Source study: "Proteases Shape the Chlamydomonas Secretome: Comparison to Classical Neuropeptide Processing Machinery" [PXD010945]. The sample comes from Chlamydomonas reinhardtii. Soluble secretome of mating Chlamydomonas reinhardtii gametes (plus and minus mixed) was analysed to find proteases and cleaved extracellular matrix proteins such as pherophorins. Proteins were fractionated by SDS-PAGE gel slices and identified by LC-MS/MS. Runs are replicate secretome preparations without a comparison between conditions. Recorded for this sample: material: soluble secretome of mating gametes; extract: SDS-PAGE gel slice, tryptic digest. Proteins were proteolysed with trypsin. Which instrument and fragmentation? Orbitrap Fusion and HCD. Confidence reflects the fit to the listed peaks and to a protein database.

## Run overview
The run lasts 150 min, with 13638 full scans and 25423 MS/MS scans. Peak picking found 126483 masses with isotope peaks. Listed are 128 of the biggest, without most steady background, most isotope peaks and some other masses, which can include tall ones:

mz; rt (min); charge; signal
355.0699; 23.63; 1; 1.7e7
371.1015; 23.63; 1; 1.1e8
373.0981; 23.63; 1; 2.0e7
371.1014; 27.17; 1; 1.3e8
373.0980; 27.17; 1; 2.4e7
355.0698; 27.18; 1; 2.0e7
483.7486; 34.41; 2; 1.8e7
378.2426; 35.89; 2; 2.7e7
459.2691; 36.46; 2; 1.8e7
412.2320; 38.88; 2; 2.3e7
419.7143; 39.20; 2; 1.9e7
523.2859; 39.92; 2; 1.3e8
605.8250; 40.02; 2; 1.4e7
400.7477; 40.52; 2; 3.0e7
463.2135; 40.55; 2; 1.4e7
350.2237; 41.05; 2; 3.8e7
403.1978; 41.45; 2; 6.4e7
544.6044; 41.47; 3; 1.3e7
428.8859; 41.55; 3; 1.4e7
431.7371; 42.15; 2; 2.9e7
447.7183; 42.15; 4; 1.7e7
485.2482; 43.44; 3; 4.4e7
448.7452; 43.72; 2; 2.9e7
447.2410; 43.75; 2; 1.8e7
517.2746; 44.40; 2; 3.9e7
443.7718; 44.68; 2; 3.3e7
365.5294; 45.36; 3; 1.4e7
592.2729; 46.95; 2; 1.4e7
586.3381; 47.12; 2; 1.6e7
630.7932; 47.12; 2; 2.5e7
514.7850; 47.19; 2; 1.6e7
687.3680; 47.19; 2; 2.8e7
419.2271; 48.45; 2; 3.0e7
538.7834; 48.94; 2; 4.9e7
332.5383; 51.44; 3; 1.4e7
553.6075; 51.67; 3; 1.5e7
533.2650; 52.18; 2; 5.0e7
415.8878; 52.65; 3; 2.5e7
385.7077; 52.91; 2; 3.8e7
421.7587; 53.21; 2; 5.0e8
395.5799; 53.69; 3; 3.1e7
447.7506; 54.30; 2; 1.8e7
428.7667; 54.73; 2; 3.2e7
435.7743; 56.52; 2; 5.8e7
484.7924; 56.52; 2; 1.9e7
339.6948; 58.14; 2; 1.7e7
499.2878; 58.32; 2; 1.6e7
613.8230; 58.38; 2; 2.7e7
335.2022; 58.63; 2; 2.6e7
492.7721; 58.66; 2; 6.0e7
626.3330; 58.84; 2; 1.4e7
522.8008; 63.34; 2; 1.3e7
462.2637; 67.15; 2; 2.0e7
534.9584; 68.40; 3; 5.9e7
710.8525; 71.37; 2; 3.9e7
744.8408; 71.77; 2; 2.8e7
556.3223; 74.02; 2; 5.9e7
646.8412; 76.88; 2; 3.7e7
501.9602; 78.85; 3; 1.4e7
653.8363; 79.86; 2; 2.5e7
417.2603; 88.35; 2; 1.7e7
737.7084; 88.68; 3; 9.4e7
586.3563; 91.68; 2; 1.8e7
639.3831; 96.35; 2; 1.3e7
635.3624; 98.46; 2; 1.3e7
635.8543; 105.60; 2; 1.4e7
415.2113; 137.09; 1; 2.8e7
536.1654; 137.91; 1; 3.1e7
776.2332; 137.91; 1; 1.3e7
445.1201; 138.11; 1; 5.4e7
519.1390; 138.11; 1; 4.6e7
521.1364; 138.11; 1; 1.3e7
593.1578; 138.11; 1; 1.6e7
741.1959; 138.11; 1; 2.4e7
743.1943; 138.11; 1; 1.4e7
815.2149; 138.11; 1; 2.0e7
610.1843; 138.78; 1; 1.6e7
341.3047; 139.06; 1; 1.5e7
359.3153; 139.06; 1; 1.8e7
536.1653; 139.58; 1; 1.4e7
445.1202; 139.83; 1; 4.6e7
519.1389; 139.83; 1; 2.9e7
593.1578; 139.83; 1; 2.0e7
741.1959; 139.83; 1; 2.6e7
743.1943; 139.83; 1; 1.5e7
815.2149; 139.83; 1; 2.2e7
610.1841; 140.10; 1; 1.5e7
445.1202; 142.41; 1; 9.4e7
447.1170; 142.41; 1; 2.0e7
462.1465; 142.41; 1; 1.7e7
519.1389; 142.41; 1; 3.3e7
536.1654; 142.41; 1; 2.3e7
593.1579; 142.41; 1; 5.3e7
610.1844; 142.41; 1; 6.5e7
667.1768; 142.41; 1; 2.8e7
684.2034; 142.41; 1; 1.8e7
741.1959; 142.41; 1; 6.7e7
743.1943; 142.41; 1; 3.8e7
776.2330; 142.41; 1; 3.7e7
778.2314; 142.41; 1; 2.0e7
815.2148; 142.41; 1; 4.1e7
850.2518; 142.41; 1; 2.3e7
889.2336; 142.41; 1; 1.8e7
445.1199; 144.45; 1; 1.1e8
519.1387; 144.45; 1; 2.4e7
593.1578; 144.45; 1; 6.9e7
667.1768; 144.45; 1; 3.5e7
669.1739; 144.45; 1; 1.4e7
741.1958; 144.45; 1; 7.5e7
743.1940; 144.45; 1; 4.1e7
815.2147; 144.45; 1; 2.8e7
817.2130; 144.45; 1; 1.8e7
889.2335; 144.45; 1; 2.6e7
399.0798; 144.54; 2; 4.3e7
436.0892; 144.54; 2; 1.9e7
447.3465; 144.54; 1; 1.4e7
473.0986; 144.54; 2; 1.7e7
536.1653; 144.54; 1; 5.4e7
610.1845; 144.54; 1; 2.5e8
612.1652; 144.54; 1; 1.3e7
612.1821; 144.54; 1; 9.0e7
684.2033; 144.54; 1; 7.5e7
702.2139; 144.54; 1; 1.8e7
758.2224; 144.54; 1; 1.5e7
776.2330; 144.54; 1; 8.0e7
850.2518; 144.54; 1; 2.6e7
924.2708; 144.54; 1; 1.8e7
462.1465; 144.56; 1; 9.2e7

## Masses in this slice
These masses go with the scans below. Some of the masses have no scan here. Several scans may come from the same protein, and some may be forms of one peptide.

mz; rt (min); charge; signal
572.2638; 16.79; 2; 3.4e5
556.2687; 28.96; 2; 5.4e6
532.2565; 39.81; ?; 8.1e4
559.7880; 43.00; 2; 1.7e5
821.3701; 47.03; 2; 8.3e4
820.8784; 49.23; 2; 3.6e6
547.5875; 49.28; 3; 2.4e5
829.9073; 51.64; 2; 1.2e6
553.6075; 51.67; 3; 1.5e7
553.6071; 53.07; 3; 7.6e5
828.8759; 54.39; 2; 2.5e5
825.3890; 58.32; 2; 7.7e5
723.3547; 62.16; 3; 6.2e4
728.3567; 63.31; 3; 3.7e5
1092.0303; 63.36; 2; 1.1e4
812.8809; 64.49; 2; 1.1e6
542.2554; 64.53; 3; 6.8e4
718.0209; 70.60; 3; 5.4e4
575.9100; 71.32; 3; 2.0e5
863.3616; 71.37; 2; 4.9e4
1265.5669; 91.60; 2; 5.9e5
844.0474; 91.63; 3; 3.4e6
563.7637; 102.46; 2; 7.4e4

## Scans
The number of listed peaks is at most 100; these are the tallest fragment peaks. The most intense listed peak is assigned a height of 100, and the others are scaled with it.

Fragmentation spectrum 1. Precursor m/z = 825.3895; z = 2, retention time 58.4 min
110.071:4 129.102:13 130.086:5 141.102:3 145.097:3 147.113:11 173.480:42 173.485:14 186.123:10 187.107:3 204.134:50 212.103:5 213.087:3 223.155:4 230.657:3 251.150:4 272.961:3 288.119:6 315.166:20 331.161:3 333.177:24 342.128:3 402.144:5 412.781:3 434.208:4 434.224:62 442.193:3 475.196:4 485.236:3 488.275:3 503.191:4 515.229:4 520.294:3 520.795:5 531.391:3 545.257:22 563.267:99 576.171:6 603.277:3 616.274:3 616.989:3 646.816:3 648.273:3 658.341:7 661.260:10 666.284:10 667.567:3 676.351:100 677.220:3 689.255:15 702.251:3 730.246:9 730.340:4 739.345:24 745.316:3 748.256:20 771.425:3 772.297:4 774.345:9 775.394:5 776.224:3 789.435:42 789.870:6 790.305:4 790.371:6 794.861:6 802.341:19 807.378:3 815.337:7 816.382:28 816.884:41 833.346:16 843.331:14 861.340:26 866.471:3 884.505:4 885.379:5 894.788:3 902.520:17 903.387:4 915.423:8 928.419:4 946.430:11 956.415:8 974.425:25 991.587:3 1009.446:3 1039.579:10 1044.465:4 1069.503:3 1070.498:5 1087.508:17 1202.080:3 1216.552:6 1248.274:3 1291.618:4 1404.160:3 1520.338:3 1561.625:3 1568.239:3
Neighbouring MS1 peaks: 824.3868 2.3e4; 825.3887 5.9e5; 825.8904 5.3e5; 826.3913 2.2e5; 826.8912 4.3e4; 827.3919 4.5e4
Fragment assignments: [(147.11, "y_1 +K"), (204.13, "y_2 +G"), (333.18, "y_3 +E"), (434.22, "y_4 +T"), (563.27, "y_5 +E"), (676.35, "y_6 +I"), (789.44, "y_7 +I"), (902.52, "y_8 +I"), (1039.58, "y_9 +H"), (520.29, "y_9++"), (1291.62, "y_11 +TC[+47.9847]"), (739.35, "y_13++ +GE"), (789.87, "y_14++ +T"), (748.26, "b_7"), (861.34, "b_8 +I"), (974.43, "b_9 +I"), (1087.51, "b_10 +I"), (1216.55, "b_11 +E"), (129.10, "y_1-H2O"), (130.09, "y_1-NH3"), (186.12, "y_2-H2O"), (187.11, "y_2-NH3"), (315.17, "y_3-H2O"), (545.26, "y_5-H2O"), (658.34, "y_6-H2O"), (771.43, "y_7-H2O"), (884.51, "y_8-H2O"), (730.34, "y_13-H2O++"), (212.10, "b_3-H2O"), (442.19, "b_5-H2O"), (730.25, "b_7-H2O"), (843.33, "b_8-H2O"), (956.42, "b_9-H2O"), (1069.50, "b_10-H2O"), (145.10, "a_2"), (833.35, "a_8"), (946.43, "a_9"), (816.38, "parent-H2O++"), (223.16, "HI-CO internal"), (251.15, "HI internal"), (288.12, "TGE internal"), (402.14, "C[+47.9847]HI internal"), (503.19, "TC[+47.9847]HI internal"), (515.23, "C[+47.9847]HII internal"), (110.07, "H immonium"), (790.37, "y_14++ 13C"), (816.88, "parent-H2O++ 13C")]
Candidate: ATGETC[+47.9847]HIIIETEGK
Assignment confidence: 90%

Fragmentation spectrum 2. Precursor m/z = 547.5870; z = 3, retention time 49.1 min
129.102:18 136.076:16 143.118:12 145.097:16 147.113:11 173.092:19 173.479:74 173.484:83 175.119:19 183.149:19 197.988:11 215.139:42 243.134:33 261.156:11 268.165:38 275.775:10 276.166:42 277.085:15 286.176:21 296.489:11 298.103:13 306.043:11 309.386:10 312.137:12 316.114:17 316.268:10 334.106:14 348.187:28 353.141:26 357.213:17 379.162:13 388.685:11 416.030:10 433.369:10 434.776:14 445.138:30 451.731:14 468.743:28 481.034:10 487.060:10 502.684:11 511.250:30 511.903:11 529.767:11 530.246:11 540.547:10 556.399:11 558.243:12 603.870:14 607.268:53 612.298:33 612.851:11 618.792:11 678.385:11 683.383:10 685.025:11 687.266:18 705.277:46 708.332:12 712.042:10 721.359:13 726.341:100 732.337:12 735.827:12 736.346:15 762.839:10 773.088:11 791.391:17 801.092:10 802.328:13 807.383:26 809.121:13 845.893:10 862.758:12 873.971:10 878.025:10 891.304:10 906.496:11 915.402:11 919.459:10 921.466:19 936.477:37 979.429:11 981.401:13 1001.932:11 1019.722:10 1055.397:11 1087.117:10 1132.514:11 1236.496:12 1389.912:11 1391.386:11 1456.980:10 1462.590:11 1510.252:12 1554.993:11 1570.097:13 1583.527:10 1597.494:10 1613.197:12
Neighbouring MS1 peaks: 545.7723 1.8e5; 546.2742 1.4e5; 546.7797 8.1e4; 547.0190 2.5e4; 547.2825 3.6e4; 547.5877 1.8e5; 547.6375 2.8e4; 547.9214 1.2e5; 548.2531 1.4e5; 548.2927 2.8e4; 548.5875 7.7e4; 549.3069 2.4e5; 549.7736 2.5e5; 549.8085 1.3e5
Fragment assignments: [(147.11, "y_1 +K"), (261.16, "y_2 +N"), (348.19, "y_3 +S"), (511.25, "y_4 +Y"), (612.30, "y_5 +T"), (726.34, "y_6 +N"), (936.48, "y_8 +PL"), (468.74, "y_8++"), (243.13, "b_2 +LE"), (558.24, "b_5 +EGE"), (705.28, "b_6 +M[+15.9949]"), (802.33, "b_7 +P"), (129.10, "y_1-H2O"), (708.33, "y_6-H2O"), (919.46, "y_8-NH3"), (687.27, "b_6-H2O"), (215.14, "a_2"), (530.25, "a_5"), (298.10, "EEG-H2O internal"), (316.11, "EEG internal"), (334.11, "GEM[+15.9949] internal"), (379.16, "NTY internal"), (136.08, "Y immonium")]
Candidate: LEEGEM[+15.9949]PLNTYSNK
Assignment confidence: 99%

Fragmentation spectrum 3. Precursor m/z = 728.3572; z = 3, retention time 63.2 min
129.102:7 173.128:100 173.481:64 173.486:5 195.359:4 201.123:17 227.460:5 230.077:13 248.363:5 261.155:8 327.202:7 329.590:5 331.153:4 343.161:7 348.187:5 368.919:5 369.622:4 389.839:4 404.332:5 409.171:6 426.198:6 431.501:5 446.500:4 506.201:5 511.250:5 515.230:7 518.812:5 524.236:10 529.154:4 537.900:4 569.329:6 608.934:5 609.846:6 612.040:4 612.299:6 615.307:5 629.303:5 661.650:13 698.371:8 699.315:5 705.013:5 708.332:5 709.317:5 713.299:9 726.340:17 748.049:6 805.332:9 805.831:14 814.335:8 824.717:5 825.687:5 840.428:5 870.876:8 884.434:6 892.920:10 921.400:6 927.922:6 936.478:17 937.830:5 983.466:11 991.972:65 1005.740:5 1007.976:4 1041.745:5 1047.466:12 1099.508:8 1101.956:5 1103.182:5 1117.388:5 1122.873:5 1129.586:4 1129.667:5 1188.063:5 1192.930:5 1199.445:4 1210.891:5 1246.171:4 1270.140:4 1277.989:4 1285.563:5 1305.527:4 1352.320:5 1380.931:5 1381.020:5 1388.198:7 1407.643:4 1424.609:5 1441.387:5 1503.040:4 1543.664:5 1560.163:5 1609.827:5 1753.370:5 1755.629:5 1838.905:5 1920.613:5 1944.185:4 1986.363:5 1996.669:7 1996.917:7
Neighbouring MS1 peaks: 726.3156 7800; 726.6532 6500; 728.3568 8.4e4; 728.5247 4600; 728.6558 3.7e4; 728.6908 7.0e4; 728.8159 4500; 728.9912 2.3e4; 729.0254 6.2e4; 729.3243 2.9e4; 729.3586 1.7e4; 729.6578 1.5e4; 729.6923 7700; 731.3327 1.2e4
Relative to scan 2, this peptide measures about 542.31 Da heavier. Recurring here: that scan's y_2, y_3, y_4, y_5, y_6 and y_8.
Fragment assignments: [(261.16, "y_2 +NK"), (348.19, "y_3 +S"), (511.25, "y_4 +Y"), (612.30, "y_5 +T"), (726.34, "y_6 +N"), (936.48, "y_8 +PL"), (1099.51, "y_9 +M[+31.9898]"), (1285.56, "y_11 +GE"), (1543.66, "y_13 +EE"), (892.92, "y_15++ +KL"), (629.30, "y_16+++ +T"), (991.97, "y_17++ +P"), (661.65, "y_17+++"), (201.12, "b_2 +TV"), (129.10, "y_1-H2O"), (708.33, "y_6-H2O"), (709.32, "y_6-NH3"), (983.47, "y_17-NH3++"), (173.13, "a_2"), (327.20, "PTK internal"), (569.33, "PTKLE internal"), (698.37, "PTKLEE internal")]
Candidate: TVPTKLEEGEM[+31.9898]PLNTYSNK
Assignment confidence: 90%

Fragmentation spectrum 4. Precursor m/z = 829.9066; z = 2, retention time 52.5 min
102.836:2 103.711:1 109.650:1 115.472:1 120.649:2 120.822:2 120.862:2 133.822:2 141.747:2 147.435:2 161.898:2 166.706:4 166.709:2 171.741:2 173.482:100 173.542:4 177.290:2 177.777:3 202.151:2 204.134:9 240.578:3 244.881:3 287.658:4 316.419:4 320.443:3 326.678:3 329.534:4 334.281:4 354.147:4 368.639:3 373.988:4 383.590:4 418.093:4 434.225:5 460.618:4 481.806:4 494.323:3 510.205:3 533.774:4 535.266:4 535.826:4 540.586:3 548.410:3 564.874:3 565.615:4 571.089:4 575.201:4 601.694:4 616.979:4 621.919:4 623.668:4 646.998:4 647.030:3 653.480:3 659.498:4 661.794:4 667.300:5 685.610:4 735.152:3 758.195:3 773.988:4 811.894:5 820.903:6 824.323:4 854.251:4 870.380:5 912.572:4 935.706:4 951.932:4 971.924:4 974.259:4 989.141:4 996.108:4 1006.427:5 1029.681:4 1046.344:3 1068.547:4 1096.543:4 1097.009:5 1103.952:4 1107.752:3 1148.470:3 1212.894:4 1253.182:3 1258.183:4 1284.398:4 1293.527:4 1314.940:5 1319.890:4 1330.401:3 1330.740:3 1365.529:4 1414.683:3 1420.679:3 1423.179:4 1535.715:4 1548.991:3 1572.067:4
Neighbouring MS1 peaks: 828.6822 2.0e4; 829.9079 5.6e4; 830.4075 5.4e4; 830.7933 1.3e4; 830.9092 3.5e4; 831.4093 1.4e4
Against scan 1, the neutral mass is about 9.03 Da heavier. The peaks in common include scan 1's y_2 and y_4. Shifted by that mass: scan 1's b_8 to 870.38, b_10 to 1096.54.
Fragment assignments: [(204.13, "y_2 +GK"), (434.23, "y_4 +TE"), (870.38, "b_8"), (1096.54, "b_10 +II"), (1068.55, "a_10"), (820.90, "parent-H2O++")]
Candidate: ATGETC[+57.0215]HIIIETEGK
Assignment confidence: 90%

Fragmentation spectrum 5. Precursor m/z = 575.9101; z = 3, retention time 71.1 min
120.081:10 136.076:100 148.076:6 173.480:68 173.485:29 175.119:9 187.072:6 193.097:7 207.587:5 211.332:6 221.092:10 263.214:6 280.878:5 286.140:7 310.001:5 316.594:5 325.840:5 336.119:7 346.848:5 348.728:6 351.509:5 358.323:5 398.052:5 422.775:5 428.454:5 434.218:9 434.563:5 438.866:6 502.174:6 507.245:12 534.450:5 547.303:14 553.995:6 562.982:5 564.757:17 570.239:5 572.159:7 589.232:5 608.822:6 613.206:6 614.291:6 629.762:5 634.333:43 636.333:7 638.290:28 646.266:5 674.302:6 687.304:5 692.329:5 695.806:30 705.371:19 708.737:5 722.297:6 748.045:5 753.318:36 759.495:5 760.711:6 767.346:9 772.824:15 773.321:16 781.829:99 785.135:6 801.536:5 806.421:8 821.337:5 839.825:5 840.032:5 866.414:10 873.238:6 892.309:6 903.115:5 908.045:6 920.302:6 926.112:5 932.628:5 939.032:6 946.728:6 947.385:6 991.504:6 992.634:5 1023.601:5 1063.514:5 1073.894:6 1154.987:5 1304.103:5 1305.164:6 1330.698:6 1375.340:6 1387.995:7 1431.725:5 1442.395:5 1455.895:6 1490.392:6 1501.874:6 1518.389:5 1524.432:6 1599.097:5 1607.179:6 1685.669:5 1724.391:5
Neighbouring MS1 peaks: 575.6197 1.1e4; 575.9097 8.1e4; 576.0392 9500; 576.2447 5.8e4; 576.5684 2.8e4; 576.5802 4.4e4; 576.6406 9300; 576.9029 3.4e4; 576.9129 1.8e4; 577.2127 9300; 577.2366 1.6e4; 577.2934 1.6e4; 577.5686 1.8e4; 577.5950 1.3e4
Fragment assignments: [(175.12, "y_1 +R"), (434.22, "y_3 +C[+57.0215]V"), (547.30, "y_4 +L"), (634.33, "y_5 +S"), (705.37, "y_6 +A"), (806.42, "y_7 +T"), (991.50, "y_9 +GQ"), (564.76, "y_10++ +D[+21.9819]"), (638.29, "y_11++ +F"), (695.81, "y_12++ +D"), (753.32, "y_13++ +D"), (781.83, "y_14++ +G"), (221.09, "b_2 +YG"), (336.12, "b_3 +D"), (920.30, "b_8"), (772.82, "y_14-H2O++"), (773.32, "y_14-NH3++"), (193.10, "a_2"), (892.31, "a_8"), (570.24, "parent-NH3+++"), (120.08, "F immonium"), (136.08, "Y immonium")]
Candidate: YGDDFDGQTASLC[+57.0215]VR plus a sodium ion in place of a proton (+21.982 Da), site not determined
Assignment confidence: 90%

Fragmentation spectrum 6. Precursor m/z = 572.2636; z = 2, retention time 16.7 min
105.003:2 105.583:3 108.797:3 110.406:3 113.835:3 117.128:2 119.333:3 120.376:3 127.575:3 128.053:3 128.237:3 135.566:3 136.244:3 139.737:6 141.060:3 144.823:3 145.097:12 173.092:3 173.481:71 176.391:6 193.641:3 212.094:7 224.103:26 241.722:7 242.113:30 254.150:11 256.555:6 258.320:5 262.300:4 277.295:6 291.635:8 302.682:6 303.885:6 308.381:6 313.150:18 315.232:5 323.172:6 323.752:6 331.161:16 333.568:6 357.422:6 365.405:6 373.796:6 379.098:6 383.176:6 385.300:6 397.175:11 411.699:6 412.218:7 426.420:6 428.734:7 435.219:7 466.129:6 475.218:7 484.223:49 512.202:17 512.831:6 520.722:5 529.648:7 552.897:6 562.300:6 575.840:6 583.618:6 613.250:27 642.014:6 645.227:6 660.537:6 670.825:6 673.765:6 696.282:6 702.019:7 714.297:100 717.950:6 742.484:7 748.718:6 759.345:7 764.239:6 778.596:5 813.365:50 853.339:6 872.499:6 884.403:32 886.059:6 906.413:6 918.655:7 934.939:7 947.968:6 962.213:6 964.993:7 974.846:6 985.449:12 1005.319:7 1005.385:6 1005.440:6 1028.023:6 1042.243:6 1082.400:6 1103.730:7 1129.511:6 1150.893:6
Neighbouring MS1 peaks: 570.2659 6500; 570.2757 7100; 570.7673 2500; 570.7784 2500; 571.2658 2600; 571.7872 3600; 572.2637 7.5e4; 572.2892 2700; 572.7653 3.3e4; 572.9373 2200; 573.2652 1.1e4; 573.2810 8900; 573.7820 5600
Fragment assignments: [(397.18, "y_3 +M[+31.9898]SK"), (512.20, "y_4 +D"), (613.25, "y_5 +T"), (714.30, "y_6 +T"), (813.37, "y_7 +V"), (884.40, "y_8 +A"), (985.45, "y_9 +T"), (331.16, "b_4"), (696.28, "y_6-H2O"), (484.22, "y_9-H2O++"), (242.11, "b_3-H2O"), (313.15, "b_4-H2O"), (412.22, "b_5-H2O")]
Candidate: ASTAVTTDM[+31.9898]SK
Assignment confidence: 90%

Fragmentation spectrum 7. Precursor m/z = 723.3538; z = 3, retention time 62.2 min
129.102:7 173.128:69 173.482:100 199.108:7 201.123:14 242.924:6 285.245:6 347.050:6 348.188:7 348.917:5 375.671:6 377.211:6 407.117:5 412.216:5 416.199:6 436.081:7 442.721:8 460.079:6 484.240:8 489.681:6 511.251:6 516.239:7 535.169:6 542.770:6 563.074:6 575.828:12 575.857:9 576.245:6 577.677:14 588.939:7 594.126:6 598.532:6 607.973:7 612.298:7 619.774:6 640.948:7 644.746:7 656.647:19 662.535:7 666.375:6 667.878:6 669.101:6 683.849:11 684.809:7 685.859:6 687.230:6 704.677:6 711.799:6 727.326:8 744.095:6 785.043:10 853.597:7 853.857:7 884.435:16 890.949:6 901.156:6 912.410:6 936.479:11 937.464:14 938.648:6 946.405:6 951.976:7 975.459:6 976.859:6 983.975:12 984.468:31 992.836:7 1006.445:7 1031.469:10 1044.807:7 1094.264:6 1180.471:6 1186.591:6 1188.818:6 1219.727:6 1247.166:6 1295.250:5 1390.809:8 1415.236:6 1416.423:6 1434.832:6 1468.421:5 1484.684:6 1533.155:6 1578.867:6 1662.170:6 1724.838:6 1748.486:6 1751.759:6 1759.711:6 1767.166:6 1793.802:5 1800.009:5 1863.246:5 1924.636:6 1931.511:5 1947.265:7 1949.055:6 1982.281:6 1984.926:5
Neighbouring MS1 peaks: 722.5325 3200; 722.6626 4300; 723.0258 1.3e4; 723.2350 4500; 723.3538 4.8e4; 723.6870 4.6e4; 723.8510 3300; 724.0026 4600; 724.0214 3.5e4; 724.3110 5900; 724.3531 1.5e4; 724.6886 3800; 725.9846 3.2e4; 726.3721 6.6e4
Against scan 2, the neutral mass is about 527.30 Da heavier. The peaks in common include scan 2's y_3, y_4 and y_5.
Fragment assignments: [(348.19, "y_3 +SNK"), (511.25, "y_4 +Y"), (612.30, "y_5 +T"), (727.33, "y_6 +N[+0.9840]"), (937.46, "y_8 +PL"), (984.47, "y_17++"), (656.65, "y_17+++"), (201.12, "b_2 +TV"), (129.10, "y_1-H2O"), (975.46, "y_17-H2O++"), (173.13, "a_2")]
Candidate: TVPTKLEEGEM[+15.9949]PLN[+0.9840]TYSNK
Assignment confidence: 90%

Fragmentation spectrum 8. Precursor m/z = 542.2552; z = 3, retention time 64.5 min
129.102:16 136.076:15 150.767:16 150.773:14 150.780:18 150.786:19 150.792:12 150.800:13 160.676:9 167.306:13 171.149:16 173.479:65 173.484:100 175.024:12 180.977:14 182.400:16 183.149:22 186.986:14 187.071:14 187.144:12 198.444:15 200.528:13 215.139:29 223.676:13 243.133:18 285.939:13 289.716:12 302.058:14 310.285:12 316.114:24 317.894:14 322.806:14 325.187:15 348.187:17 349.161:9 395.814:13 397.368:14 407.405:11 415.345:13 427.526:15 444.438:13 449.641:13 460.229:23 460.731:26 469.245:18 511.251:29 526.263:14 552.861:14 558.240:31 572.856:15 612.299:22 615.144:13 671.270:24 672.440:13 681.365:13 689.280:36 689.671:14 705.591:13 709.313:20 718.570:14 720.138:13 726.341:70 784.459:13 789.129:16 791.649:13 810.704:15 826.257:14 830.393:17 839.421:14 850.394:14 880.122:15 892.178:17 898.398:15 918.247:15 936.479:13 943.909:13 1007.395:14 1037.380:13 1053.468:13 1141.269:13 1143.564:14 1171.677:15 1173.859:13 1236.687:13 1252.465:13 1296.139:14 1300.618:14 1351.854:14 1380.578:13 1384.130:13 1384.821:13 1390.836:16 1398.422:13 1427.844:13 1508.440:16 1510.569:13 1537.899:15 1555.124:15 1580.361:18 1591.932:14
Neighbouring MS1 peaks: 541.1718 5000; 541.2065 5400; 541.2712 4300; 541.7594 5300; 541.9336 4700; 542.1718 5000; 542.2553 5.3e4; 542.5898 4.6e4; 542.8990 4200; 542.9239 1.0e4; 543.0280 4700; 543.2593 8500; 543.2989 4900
Relative to scan 2, this peptide measures about 16.00 Da lighter. The peaks in common include scan 2's b_2, b_5, y_3, y_4, y_5, y_6 and y_8. Moved by the same mass: that scan's b_6 to 689.28.
Fragment assignments: [(348.19, "y_3 +SNK"), (511.25, "y_4 +Y"), (612.30, "y_5 +T"), (726.34, "y_6 +N"), (839.42, "y_7 +L"), (936.48, "y_8 +P"), (243.13, "b_2 +LE"), (558.24, "b_5 +EGE"), (689.28, "b_6 +M"), (129.10, "y_1-H2O"), (709.31, "y_6-NH3"), (460.23, "y_8-NH3++"), (671.27, "b_6-H2O"), (215.14, "a_2"), (316.11, "EEG internal"), (325.19, "PLN internal"), (136.08, "Y immonium"), (460.73, "y_8-NH3++ 13C")]
Candidate: LEEGEMPLNTYSNK
Assignment confidence: 99%

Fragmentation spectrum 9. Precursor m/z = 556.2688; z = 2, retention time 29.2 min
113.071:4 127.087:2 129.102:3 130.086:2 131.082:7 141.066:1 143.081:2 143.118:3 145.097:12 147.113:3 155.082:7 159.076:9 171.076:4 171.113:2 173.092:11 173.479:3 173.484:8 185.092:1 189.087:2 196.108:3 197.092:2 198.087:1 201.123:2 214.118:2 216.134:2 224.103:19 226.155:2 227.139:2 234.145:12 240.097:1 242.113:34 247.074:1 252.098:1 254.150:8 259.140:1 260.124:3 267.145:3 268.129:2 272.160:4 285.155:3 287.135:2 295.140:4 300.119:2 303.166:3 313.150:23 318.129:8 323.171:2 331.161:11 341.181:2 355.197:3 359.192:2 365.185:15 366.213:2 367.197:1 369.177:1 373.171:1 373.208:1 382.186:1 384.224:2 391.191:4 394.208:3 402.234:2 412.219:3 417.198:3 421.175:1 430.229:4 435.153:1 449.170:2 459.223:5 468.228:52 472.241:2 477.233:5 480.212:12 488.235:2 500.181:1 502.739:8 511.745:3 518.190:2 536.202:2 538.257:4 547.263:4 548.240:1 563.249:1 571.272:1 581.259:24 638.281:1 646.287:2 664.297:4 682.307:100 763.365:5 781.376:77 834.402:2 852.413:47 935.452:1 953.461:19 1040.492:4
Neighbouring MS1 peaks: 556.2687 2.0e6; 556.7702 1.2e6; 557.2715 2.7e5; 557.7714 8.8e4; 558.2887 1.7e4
Relative to scan 6, the neutral mass is about 31.99 Da lighter. Shared peaks include that scan's b_4. Moved by the same mass: that scan's y_3 to 365.19, y_4 to 480.21, y_5 to 581.26, y_6 to 682.31, y_7 to 781.38.
Fragment assignments: [(147.11, "y_1 +K"), (234.15, "y_2 +S"), (365.19, "y_3 +M"), (480.21, "y_4 +D"), (581.26, "y_5 +T"), (682.31, "y_6 +T"), (781.38, "y_7 +V"), (391.19, "y_7++"), (852.41, "y_8 +A"), (953.46, "y_9 +T"), (477.23, "y_9++"), (1040.49, "y_10 +S"), (159.08, "b_2 +AS"), (260.12, "b_3 +T"), (331.16, "b_4 +A"), (430.23, "b_5 +V"), (129.10, "y_1-H2O"), (130.09, "y_1-NH3"), (216.13, "y_2-H2O"), (563.25, "y_5-H2O"), (664.30, "y_6-H2O"), (763.37, "y_7-H2O"), (382.19, "y_7-H2O++"), (834.40, "y_8-H2O"), (935.45, "y_9-H2O"), (468.23, "y_9-H2O++"), (511.75, "y_10-H2O++"), (141.07, "b_2-H2O"), (242.11, "b_3-H2O"), (313.15, "b_4-H2O"), (412.22, "b_5-H2O"), (131.08, "a_2"), (303.17, "a_4"), (402.23, "a_5"), (547.26, "parent-H2O++"), (143.12, "AV-CO internal"), (145.10, "TA-CO internal"), (155.08, "TA-H2O internal"), (171.08, "ST-H2O internal"), (171.11, "AV internal"), (173.09, "TA internal"), (189.09, "ST internal"), (201.12, "VT internal"), (247.07, "DM internal"), (254.15, "TAV-H2O internal"), (272.16, "TAV internal"), (300.12, "TTD-H2O internal"), (318.13, "TTD internal"), (359.19, "STAV internal"), (373.21, "TAVT internal"), (417.20, "VTTD internal"), (435.15, "TDMS internal"), (449.17, "TTDM internal")]
Candidate: ASTAVTTDMSK
Assignment confidence: 99%

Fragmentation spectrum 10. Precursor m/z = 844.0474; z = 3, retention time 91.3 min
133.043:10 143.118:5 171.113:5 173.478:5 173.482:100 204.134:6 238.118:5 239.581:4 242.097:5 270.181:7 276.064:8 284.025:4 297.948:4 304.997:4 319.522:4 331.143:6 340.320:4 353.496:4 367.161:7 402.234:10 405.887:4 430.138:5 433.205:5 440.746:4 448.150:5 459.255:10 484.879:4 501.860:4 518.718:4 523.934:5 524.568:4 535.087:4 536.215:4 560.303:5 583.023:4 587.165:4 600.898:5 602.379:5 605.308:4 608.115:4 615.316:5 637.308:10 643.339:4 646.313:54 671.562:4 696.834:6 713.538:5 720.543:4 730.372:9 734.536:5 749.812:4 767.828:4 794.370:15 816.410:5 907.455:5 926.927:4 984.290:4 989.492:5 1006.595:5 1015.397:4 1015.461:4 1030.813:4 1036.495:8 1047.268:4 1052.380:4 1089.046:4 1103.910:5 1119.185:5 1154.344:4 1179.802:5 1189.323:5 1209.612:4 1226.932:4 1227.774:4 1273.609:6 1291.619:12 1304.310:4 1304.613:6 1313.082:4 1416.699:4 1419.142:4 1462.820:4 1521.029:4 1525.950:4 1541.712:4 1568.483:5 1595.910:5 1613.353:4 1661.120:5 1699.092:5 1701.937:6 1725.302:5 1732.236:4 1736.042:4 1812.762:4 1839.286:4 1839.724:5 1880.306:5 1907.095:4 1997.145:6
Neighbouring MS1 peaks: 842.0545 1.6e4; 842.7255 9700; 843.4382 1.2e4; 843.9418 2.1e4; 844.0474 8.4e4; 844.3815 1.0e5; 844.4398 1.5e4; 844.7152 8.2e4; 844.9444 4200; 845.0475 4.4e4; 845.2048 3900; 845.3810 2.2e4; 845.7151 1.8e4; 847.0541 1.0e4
Fragment assignments: [(204.13, "y_2 +GK"), (402.23, "y_4 +PT"), (459.26, "y_5 +G"), (560.30, "y_6 +T"), (794.37, "y_8 +SM[+15.9949]"), (907.46, "y_9 +I"), (1036.50, "y_10 +E"), (1291.62, "y_13 +PGT"), (646.31, "y_13++"), (696.83, "y_14++ +T"), (171.11, "b_2 +GL"), (331.14, "b_3 +C[+57.0215]"), (643.34, "y_7-CH4SO"), (730.37, "y_8-CH4SO"), (1273.61, "y_13-H2O"), (637.31, "y_13-H2O++"), (143.12, "a_2"), (448.15, "C[+57.0215]DAT internal"), (536.22, "FLC[+57.0215]D internal"), (133.04, "C(cam) immonium")]
Candidate: GLC[+57.0215]SNFLC[+57.0215]DATPGTEISM[+15.9949]TGPTGK
Assignment confidence: 90%

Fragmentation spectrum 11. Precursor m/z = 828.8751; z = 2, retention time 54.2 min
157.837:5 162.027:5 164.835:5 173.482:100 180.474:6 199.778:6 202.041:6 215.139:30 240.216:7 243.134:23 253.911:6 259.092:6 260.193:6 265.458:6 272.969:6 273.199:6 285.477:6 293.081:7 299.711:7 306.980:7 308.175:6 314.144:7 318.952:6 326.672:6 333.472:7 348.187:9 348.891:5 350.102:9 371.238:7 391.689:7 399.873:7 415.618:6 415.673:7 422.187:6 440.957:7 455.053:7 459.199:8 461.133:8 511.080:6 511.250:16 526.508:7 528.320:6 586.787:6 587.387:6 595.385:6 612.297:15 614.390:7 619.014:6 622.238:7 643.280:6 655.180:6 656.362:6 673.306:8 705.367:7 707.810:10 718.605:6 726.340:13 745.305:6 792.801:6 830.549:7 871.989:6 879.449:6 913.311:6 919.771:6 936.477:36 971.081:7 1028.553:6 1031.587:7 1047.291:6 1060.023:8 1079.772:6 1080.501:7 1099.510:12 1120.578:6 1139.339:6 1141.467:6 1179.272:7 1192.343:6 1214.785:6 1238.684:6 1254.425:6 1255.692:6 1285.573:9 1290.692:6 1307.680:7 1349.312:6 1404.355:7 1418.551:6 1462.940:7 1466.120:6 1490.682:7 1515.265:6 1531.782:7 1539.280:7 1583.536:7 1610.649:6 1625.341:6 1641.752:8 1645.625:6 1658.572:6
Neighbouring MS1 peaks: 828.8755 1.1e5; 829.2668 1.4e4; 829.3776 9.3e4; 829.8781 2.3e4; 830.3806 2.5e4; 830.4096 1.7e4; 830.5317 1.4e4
Relative to scan 8, the neutral mass is about 31.99 Da heavier. Shared peaks include that scan's b_2, y_3, y_4, y_5, y_6 and y_8.
Fragment assignments: [(348.19, "y_3 +SNK"), (511.25, "y_4 +Y"), (612.30, "y_5 +T"), (726.34, "y_6 +N"), (936.48, "y_8 +PL"), (1099.51, "y_9 +M[+31.9898]"), (1285.57, "y_11 +GE"), (707.81, "y_12++ +E"), (243.13, "b_2 +LE"), (215.14, "a_2"), (350.10, "GEM[+31.9898] internal")]
Candidate: LEEGEM[+31.9898]PLNTYSNK
Assignment confidence: 90%

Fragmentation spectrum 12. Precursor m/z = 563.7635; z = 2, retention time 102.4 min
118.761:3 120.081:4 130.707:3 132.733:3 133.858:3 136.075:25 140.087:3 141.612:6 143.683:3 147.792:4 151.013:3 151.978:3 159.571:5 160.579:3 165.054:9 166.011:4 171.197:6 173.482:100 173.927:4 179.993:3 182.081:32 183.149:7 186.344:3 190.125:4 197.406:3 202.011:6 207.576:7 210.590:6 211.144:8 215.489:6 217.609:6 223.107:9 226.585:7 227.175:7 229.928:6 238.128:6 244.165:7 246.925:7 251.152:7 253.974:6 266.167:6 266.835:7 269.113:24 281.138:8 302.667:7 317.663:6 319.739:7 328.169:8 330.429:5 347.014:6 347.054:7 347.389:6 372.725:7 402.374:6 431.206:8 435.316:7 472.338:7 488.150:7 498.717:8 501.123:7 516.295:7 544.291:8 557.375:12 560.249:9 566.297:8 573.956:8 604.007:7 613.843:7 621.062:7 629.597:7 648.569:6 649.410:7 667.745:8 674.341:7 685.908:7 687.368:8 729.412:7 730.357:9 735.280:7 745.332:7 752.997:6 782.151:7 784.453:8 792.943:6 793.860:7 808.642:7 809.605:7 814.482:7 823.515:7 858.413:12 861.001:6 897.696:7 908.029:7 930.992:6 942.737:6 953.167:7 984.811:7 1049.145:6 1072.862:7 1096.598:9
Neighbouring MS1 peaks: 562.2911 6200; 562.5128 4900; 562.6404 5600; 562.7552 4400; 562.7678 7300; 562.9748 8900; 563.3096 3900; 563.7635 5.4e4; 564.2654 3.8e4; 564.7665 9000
Fragment assignments: [(182.08, "y_1 +Y"), (269.11, "y_2 +S"), (211.14, "b_2 +IP"), (544.29, "b_4 +FW"), (730.36, "b_6 +EG"), (858.41, "b_7 +Q"), (183.15, "a_2"), (516.30, "a_4"), (120.08, "F immonium"), (136.08, "Y immonium")]
Candidate: IPFWEGQSY
Assignment confidence: 75%

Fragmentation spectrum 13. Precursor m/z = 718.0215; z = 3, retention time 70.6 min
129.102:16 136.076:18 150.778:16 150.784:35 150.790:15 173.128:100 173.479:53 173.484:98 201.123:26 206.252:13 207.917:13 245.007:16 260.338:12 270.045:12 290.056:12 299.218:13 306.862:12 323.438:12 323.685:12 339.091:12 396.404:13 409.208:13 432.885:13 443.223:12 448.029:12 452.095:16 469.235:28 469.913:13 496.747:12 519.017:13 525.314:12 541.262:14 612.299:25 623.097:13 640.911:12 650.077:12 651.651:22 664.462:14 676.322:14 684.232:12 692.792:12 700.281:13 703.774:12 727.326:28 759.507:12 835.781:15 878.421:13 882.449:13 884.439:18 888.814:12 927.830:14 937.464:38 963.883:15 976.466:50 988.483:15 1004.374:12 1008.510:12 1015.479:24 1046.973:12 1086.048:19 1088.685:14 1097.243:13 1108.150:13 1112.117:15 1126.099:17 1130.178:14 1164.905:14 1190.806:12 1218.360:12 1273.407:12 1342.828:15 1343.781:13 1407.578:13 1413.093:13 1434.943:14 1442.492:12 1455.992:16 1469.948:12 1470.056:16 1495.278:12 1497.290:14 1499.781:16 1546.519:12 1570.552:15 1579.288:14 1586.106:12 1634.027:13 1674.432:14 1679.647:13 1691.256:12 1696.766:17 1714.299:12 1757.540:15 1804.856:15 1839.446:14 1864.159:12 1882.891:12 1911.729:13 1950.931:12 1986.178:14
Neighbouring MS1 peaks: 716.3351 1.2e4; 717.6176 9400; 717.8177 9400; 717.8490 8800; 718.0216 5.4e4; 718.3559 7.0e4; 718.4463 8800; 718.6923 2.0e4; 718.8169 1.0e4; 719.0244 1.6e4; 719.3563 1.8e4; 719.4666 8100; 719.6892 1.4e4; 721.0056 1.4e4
Relative to scan 7, this peptide measures about 16.00 Da lighter. Recurring here: scan 7's b_2, y_5, y_6 and y_8. Shifted by that mass, divided by the ion's charge: that scan's y_17++ to 976.47.
Fragment assignments: [(612.30, "y_5"), (727.33, "y_6 +N[+0.9840]"), (937.46, "y_8 +PL"), (469.24, "y_8++"), (976.47, "y_17++"), (201.12, "b_2 +TV"), (1804.86, "b_16"), (129.10, "y_1-H2O"), (173.13, "a_2"), (136.08, "Y immonium")]
Candidate: TVPTKLEEGEMPLN[+0.9840]TYSNK
Assignment confidence: 60%

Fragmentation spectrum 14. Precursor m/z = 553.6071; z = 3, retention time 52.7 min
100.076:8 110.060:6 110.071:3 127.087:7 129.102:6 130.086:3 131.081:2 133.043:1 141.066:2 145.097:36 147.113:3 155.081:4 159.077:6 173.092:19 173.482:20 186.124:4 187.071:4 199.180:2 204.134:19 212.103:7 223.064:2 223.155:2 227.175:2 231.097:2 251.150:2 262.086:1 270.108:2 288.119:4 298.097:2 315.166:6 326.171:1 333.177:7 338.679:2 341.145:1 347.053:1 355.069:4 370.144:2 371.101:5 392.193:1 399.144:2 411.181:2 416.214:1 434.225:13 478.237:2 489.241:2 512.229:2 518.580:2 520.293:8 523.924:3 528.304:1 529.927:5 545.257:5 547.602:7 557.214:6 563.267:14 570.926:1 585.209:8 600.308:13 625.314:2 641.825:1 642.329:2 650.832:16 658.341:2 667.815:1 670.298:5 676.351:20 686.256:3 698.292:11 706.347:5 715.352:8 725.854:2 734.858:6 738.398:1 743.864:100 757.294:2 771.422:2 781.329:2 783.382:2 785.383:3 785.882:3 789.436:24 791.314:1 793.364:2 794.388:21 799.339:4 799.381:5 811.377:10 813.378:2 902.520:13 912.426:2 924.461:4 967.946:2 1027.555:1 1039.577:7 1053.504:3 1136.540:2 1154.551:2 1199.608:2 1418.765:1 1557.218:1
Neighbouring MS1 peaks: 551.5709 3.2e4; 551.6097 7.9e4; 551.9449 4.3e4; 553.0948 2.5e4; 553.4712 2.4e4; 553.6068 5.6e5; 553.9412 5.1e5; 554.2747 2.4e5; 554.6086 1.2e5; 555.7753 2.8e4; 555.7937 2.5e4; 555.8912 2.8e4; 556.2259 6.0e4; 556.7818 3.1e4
Relative to scan 1, the neutral mass is about 9.04 Da heavier. Shared peaks include scan 1's y_3, y_4, y_5, y_6, y_7, y_8, y_9 and y_9++. Moved by the same mass, divided by the ion's charge: that scan's b_7 to 757.29, y_13++ to 743.86, y_14++ to 794.39.
Fragment assignments: [(147.11, "y_1 +K"), (204.13, "y_2 +G"), (333.18, "y_3 +E"), (434.23, "y_4 +T"), (563.27, "y_5 +E"), (676.35, "y_6 +I"), (338.68, "y_6++"), (789.44, "y_7 +I"), (902.52, "y_8 +I"), (1039.58, "y_9 +H"), (520.29, "y_9++"), (1199.61, "y_10 +C[+57.0215]"), (600.31, "y_10++"), (650.83, "y_11++ +T"), (715.35, "y_12++ +E"), (743.86, "y_13++ +G"), (794.39, "y_14++ +T"), (529.93, "y_14+++"), (173.09, "b_2 +AT"), (757.29, "b_7"), (129.10, "y_1-H2O"), (130.09, "y_1-NH3"), (186.12, "y_2-H2O"), (315.17, "y_3-H2O"), (416.21, "y_4-H2O"), (545.26, "y_5-H2O"), (658.34, "y_6-H2O"), (771.42, "y_7-H2O"), (641.83, "y_11-H2O++"), (706.35, "y_12-H2O++"), (734.86, "y_13-H2O++"), (785.38, "y_14-H2O++"), (785.88, "y_14-NH3++"), (155.08, "b_2-H2O"), (212.10, "b_3-H2O"), (341.15, "b_4-H2O"), (370.14, "b_7-H2O++"), (145.10, "a_2"), (547.60, "parent-H2O+++"), (131.08, "TG-CO internal"), (141.07, "TG-H2O internal"), (159.08, "TG internal"), (187.07, "GE internal"), (199.18, "II-CO internal"), (223.16, "HI-CO internal"), (227.18, "II internal"), (231.10, "ET internal"), (251.15, "HI internal"), (262.09, "TC[+57.0215] internal"), (270.11, "TGE-H2O internal"), (288.12, "TGE internal"), (298.10, "C[+57.0215]H internal"), (399.14, "TC[+57.0215]H internal"), (411.18, "C[+57.0215]HI internal"), (512.23, "TC[+57.0215]HI internal"), (110.07, "H immonium"), (133.04, "C(cam) immonium"), (642.33, "y_11-H2O++ 13C")]
Candidate: ATGETC[+57.0215]HIIIETEGK
Assignment confidence: 99%

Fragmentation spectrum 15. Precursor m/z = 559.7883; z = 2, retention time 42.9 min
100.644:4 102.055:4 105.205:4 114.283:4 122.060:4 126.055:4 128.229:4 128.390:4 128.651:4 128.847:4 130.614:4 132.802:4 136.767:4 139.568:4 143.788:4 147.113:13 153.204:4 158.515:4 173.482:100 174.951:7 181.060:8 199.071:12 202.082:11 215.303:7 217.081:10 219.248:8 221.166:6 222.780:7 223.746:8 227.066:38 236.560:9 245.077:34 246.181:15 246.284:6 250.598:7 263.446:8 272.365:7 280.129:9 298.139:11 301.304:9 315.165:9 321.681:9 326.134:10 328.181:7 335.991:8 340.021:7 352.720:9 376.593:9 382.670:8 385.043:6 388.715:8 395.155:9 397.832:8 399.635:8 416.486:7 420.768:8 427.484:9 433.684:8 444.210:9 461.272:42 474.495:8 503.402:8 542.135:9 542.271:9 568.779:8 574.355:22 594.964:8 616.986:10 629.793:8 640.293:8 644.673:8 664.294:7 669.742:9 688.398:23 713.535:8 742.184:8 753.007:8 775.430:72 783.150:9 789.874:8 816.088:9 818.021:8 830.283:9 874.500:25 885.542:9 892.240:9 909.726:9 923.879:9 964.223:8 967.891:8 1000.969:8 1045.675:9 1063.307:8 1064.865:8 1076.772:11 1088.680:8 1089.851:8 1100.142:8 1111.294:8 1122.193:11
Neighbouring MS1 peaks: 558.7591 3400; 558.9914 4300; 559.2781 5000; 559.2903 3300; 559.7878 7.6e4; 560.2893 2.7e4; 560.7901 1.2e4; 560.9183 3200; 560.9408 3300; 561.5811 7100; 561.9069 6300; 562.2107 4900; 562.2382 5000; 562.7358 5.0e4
Fragment assignments: [(147.11, "y_1 +K"), (246.18, "y_2 +V"), (461.27, "y_4 +SQ"), (574.36, "y_5 +L"), (688.40, "y_6 +N"), (775.43, "y_7 +S"), (874.50, "y_8 +V"), (245.08, "b_2 +ED"), (227.07, "b_2-H2O"), (326.13, "b_3-H2O"), (640.29, "b_6-H2O"), (102.06, "a_1"), (217.08, "a_2"), (315.17, "SNL internal")]
Candidate: EDVSNLSQVK
Assignment confidence: 99%

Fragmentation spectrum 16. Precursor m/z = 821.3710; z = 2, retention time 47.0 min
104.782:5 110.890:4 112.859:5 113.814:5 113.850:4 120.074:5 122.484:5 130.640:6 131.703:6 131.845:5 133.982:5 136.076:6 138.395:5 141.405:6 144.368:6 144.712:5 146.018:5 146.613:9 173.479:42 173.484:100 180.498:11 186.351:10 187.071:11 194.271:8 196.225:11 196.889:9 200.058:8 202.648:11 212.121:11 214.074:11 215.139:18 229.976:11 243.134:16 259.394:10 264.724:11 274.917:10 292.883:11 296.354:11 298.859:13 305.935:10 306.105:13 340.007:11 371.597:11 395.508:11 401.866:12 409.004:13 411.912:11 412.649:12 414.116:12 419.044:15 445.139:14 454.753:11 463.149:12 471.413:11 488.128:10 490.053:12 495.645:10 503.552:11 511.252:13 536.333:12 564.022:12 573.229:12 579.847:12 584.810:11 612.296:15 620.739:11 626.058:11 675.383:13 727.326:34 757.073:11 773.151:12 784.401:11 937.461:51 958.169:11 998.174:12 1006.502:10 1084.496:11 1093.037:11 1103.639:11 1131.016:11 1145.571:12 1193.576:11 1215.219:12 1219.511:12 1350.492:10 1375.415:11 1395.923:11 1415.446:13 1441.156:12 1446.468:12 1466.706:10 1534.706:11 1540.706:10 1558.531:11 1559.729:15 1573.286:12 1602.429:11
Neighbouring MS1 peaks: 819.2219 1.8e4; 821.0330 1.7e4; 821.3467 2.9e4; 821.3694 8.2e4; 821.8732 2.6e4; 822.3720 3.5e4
Relative to scan 2, the neutral mass is about 0.99 Da heavier. Recurring here: that scan's b_2, y_4 and y_5. Moved by the same mass: that scan's y_6 to 727.33, y_8 to 937.46.
Fragment assignments: [(511.25, "y_4"), (612.30, "y_5 +T"), (727.33, "y_6 +N[+0.9840]"), (937.46, "y_8 +PL"), (1084.50, "y_9 +M[+15.9949]"), (243.13, "b_2 +LE"), (215.14, "a_2"), (136.08, "Y immonium")]
Candidate: LEEGEM[+15.9949]PLN[+0.9840]TYSNK
Assignment confidence: 80%

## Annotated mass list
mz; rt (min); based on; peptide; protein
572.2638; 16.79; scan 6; ASTAVTTDM[+31.9898]SK; PETH
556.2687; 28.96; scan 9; ASTAVTTDMSK; PETH
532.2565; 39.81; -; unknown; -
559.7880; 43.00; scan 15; EDVSNLSQVK; Pre-PUA domain-containing protein (A0A2K3CMS4)
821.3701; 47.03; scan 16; LEEGEM[+15.9949]PLN[+0.9840]TYSNK (uncertain); PETH, if the peptide is right
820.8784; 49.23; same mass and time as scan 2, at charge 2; LEEGEM[+15.9949]PLNTYSNK; PETH
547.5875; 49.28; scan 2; LEEGEM[+15.9949]PLNTYSNK; PETH
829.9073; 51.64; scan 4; ATGETC[+57.0215]HIIIETEGK; PETH
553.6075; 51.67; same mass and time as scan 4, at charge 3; ATGETC[+57.0215]HIIIETEGK; PETH
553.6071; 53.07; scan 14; ATGETC[+57.0215]HIIIETEGK; PETH
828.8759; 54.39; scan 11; LEEGEM[+31.9898]PLNTYSNK; PETH
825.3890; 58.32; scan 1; ATGETC[+47.9847]HIIIETEGK; PETH
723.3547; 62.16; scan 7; TVPTKLEEGEM[+15.9949]PLN[+0.9840]TYSNK; PETH
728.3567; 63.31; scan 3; TVPTKLEEGEM[+31.9898]PLNTYSNK; PETH
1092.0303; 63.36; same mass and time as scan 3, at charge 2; TVPTKLEEGEM[+31.9898]PLNTYSNK; PETH
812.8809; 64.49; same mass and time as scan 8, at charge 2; LEEGEMPLNTYSNK; PETH
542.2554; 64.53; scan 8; LEEGEMPLNTYSNK; PETH
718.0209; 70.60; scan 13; TVPTKLEEGEMPLN[+0.9840]TYSNK (uncertain); PETH, if the peptide is right
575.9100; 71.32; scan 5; YGDDFDGQTASLC[+57.0215]VR with a sodium ion in place of a proton (+21.982 Da); the site is not settled; a variant or close relative of PETH
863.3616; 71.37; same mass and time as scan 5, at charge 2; YGDDFDGQTASLC[+57.0215]VR + a sodium ion in place of a proton (+21.982 Da) (site open); a variant or close relative of PETH
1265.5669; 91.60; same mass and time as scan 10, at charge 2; GLC[+57.0215]SNFLC[+57.0215]DATPGTEISM[+15.9949]TGPTGK; PETH
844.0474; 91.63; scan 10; GLC[+57.0215]SNFLC[+57.0215]DATPGTEISM[+15.9949]TGPTGK; PETH
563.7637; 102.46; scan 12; IPFWEGQSY (uncertain); PETH, if the peptide is right

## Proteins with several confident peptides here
- Scans 1, 2, 3, 4, 5, 6, 7, 8, 9, 10, 11 and 14: 6 peptides of Ferredoxin--NADP reductase, chloroplastic (PETH, P53991) or of its close relatives. Scans 12, 13 and 16 may belong here too.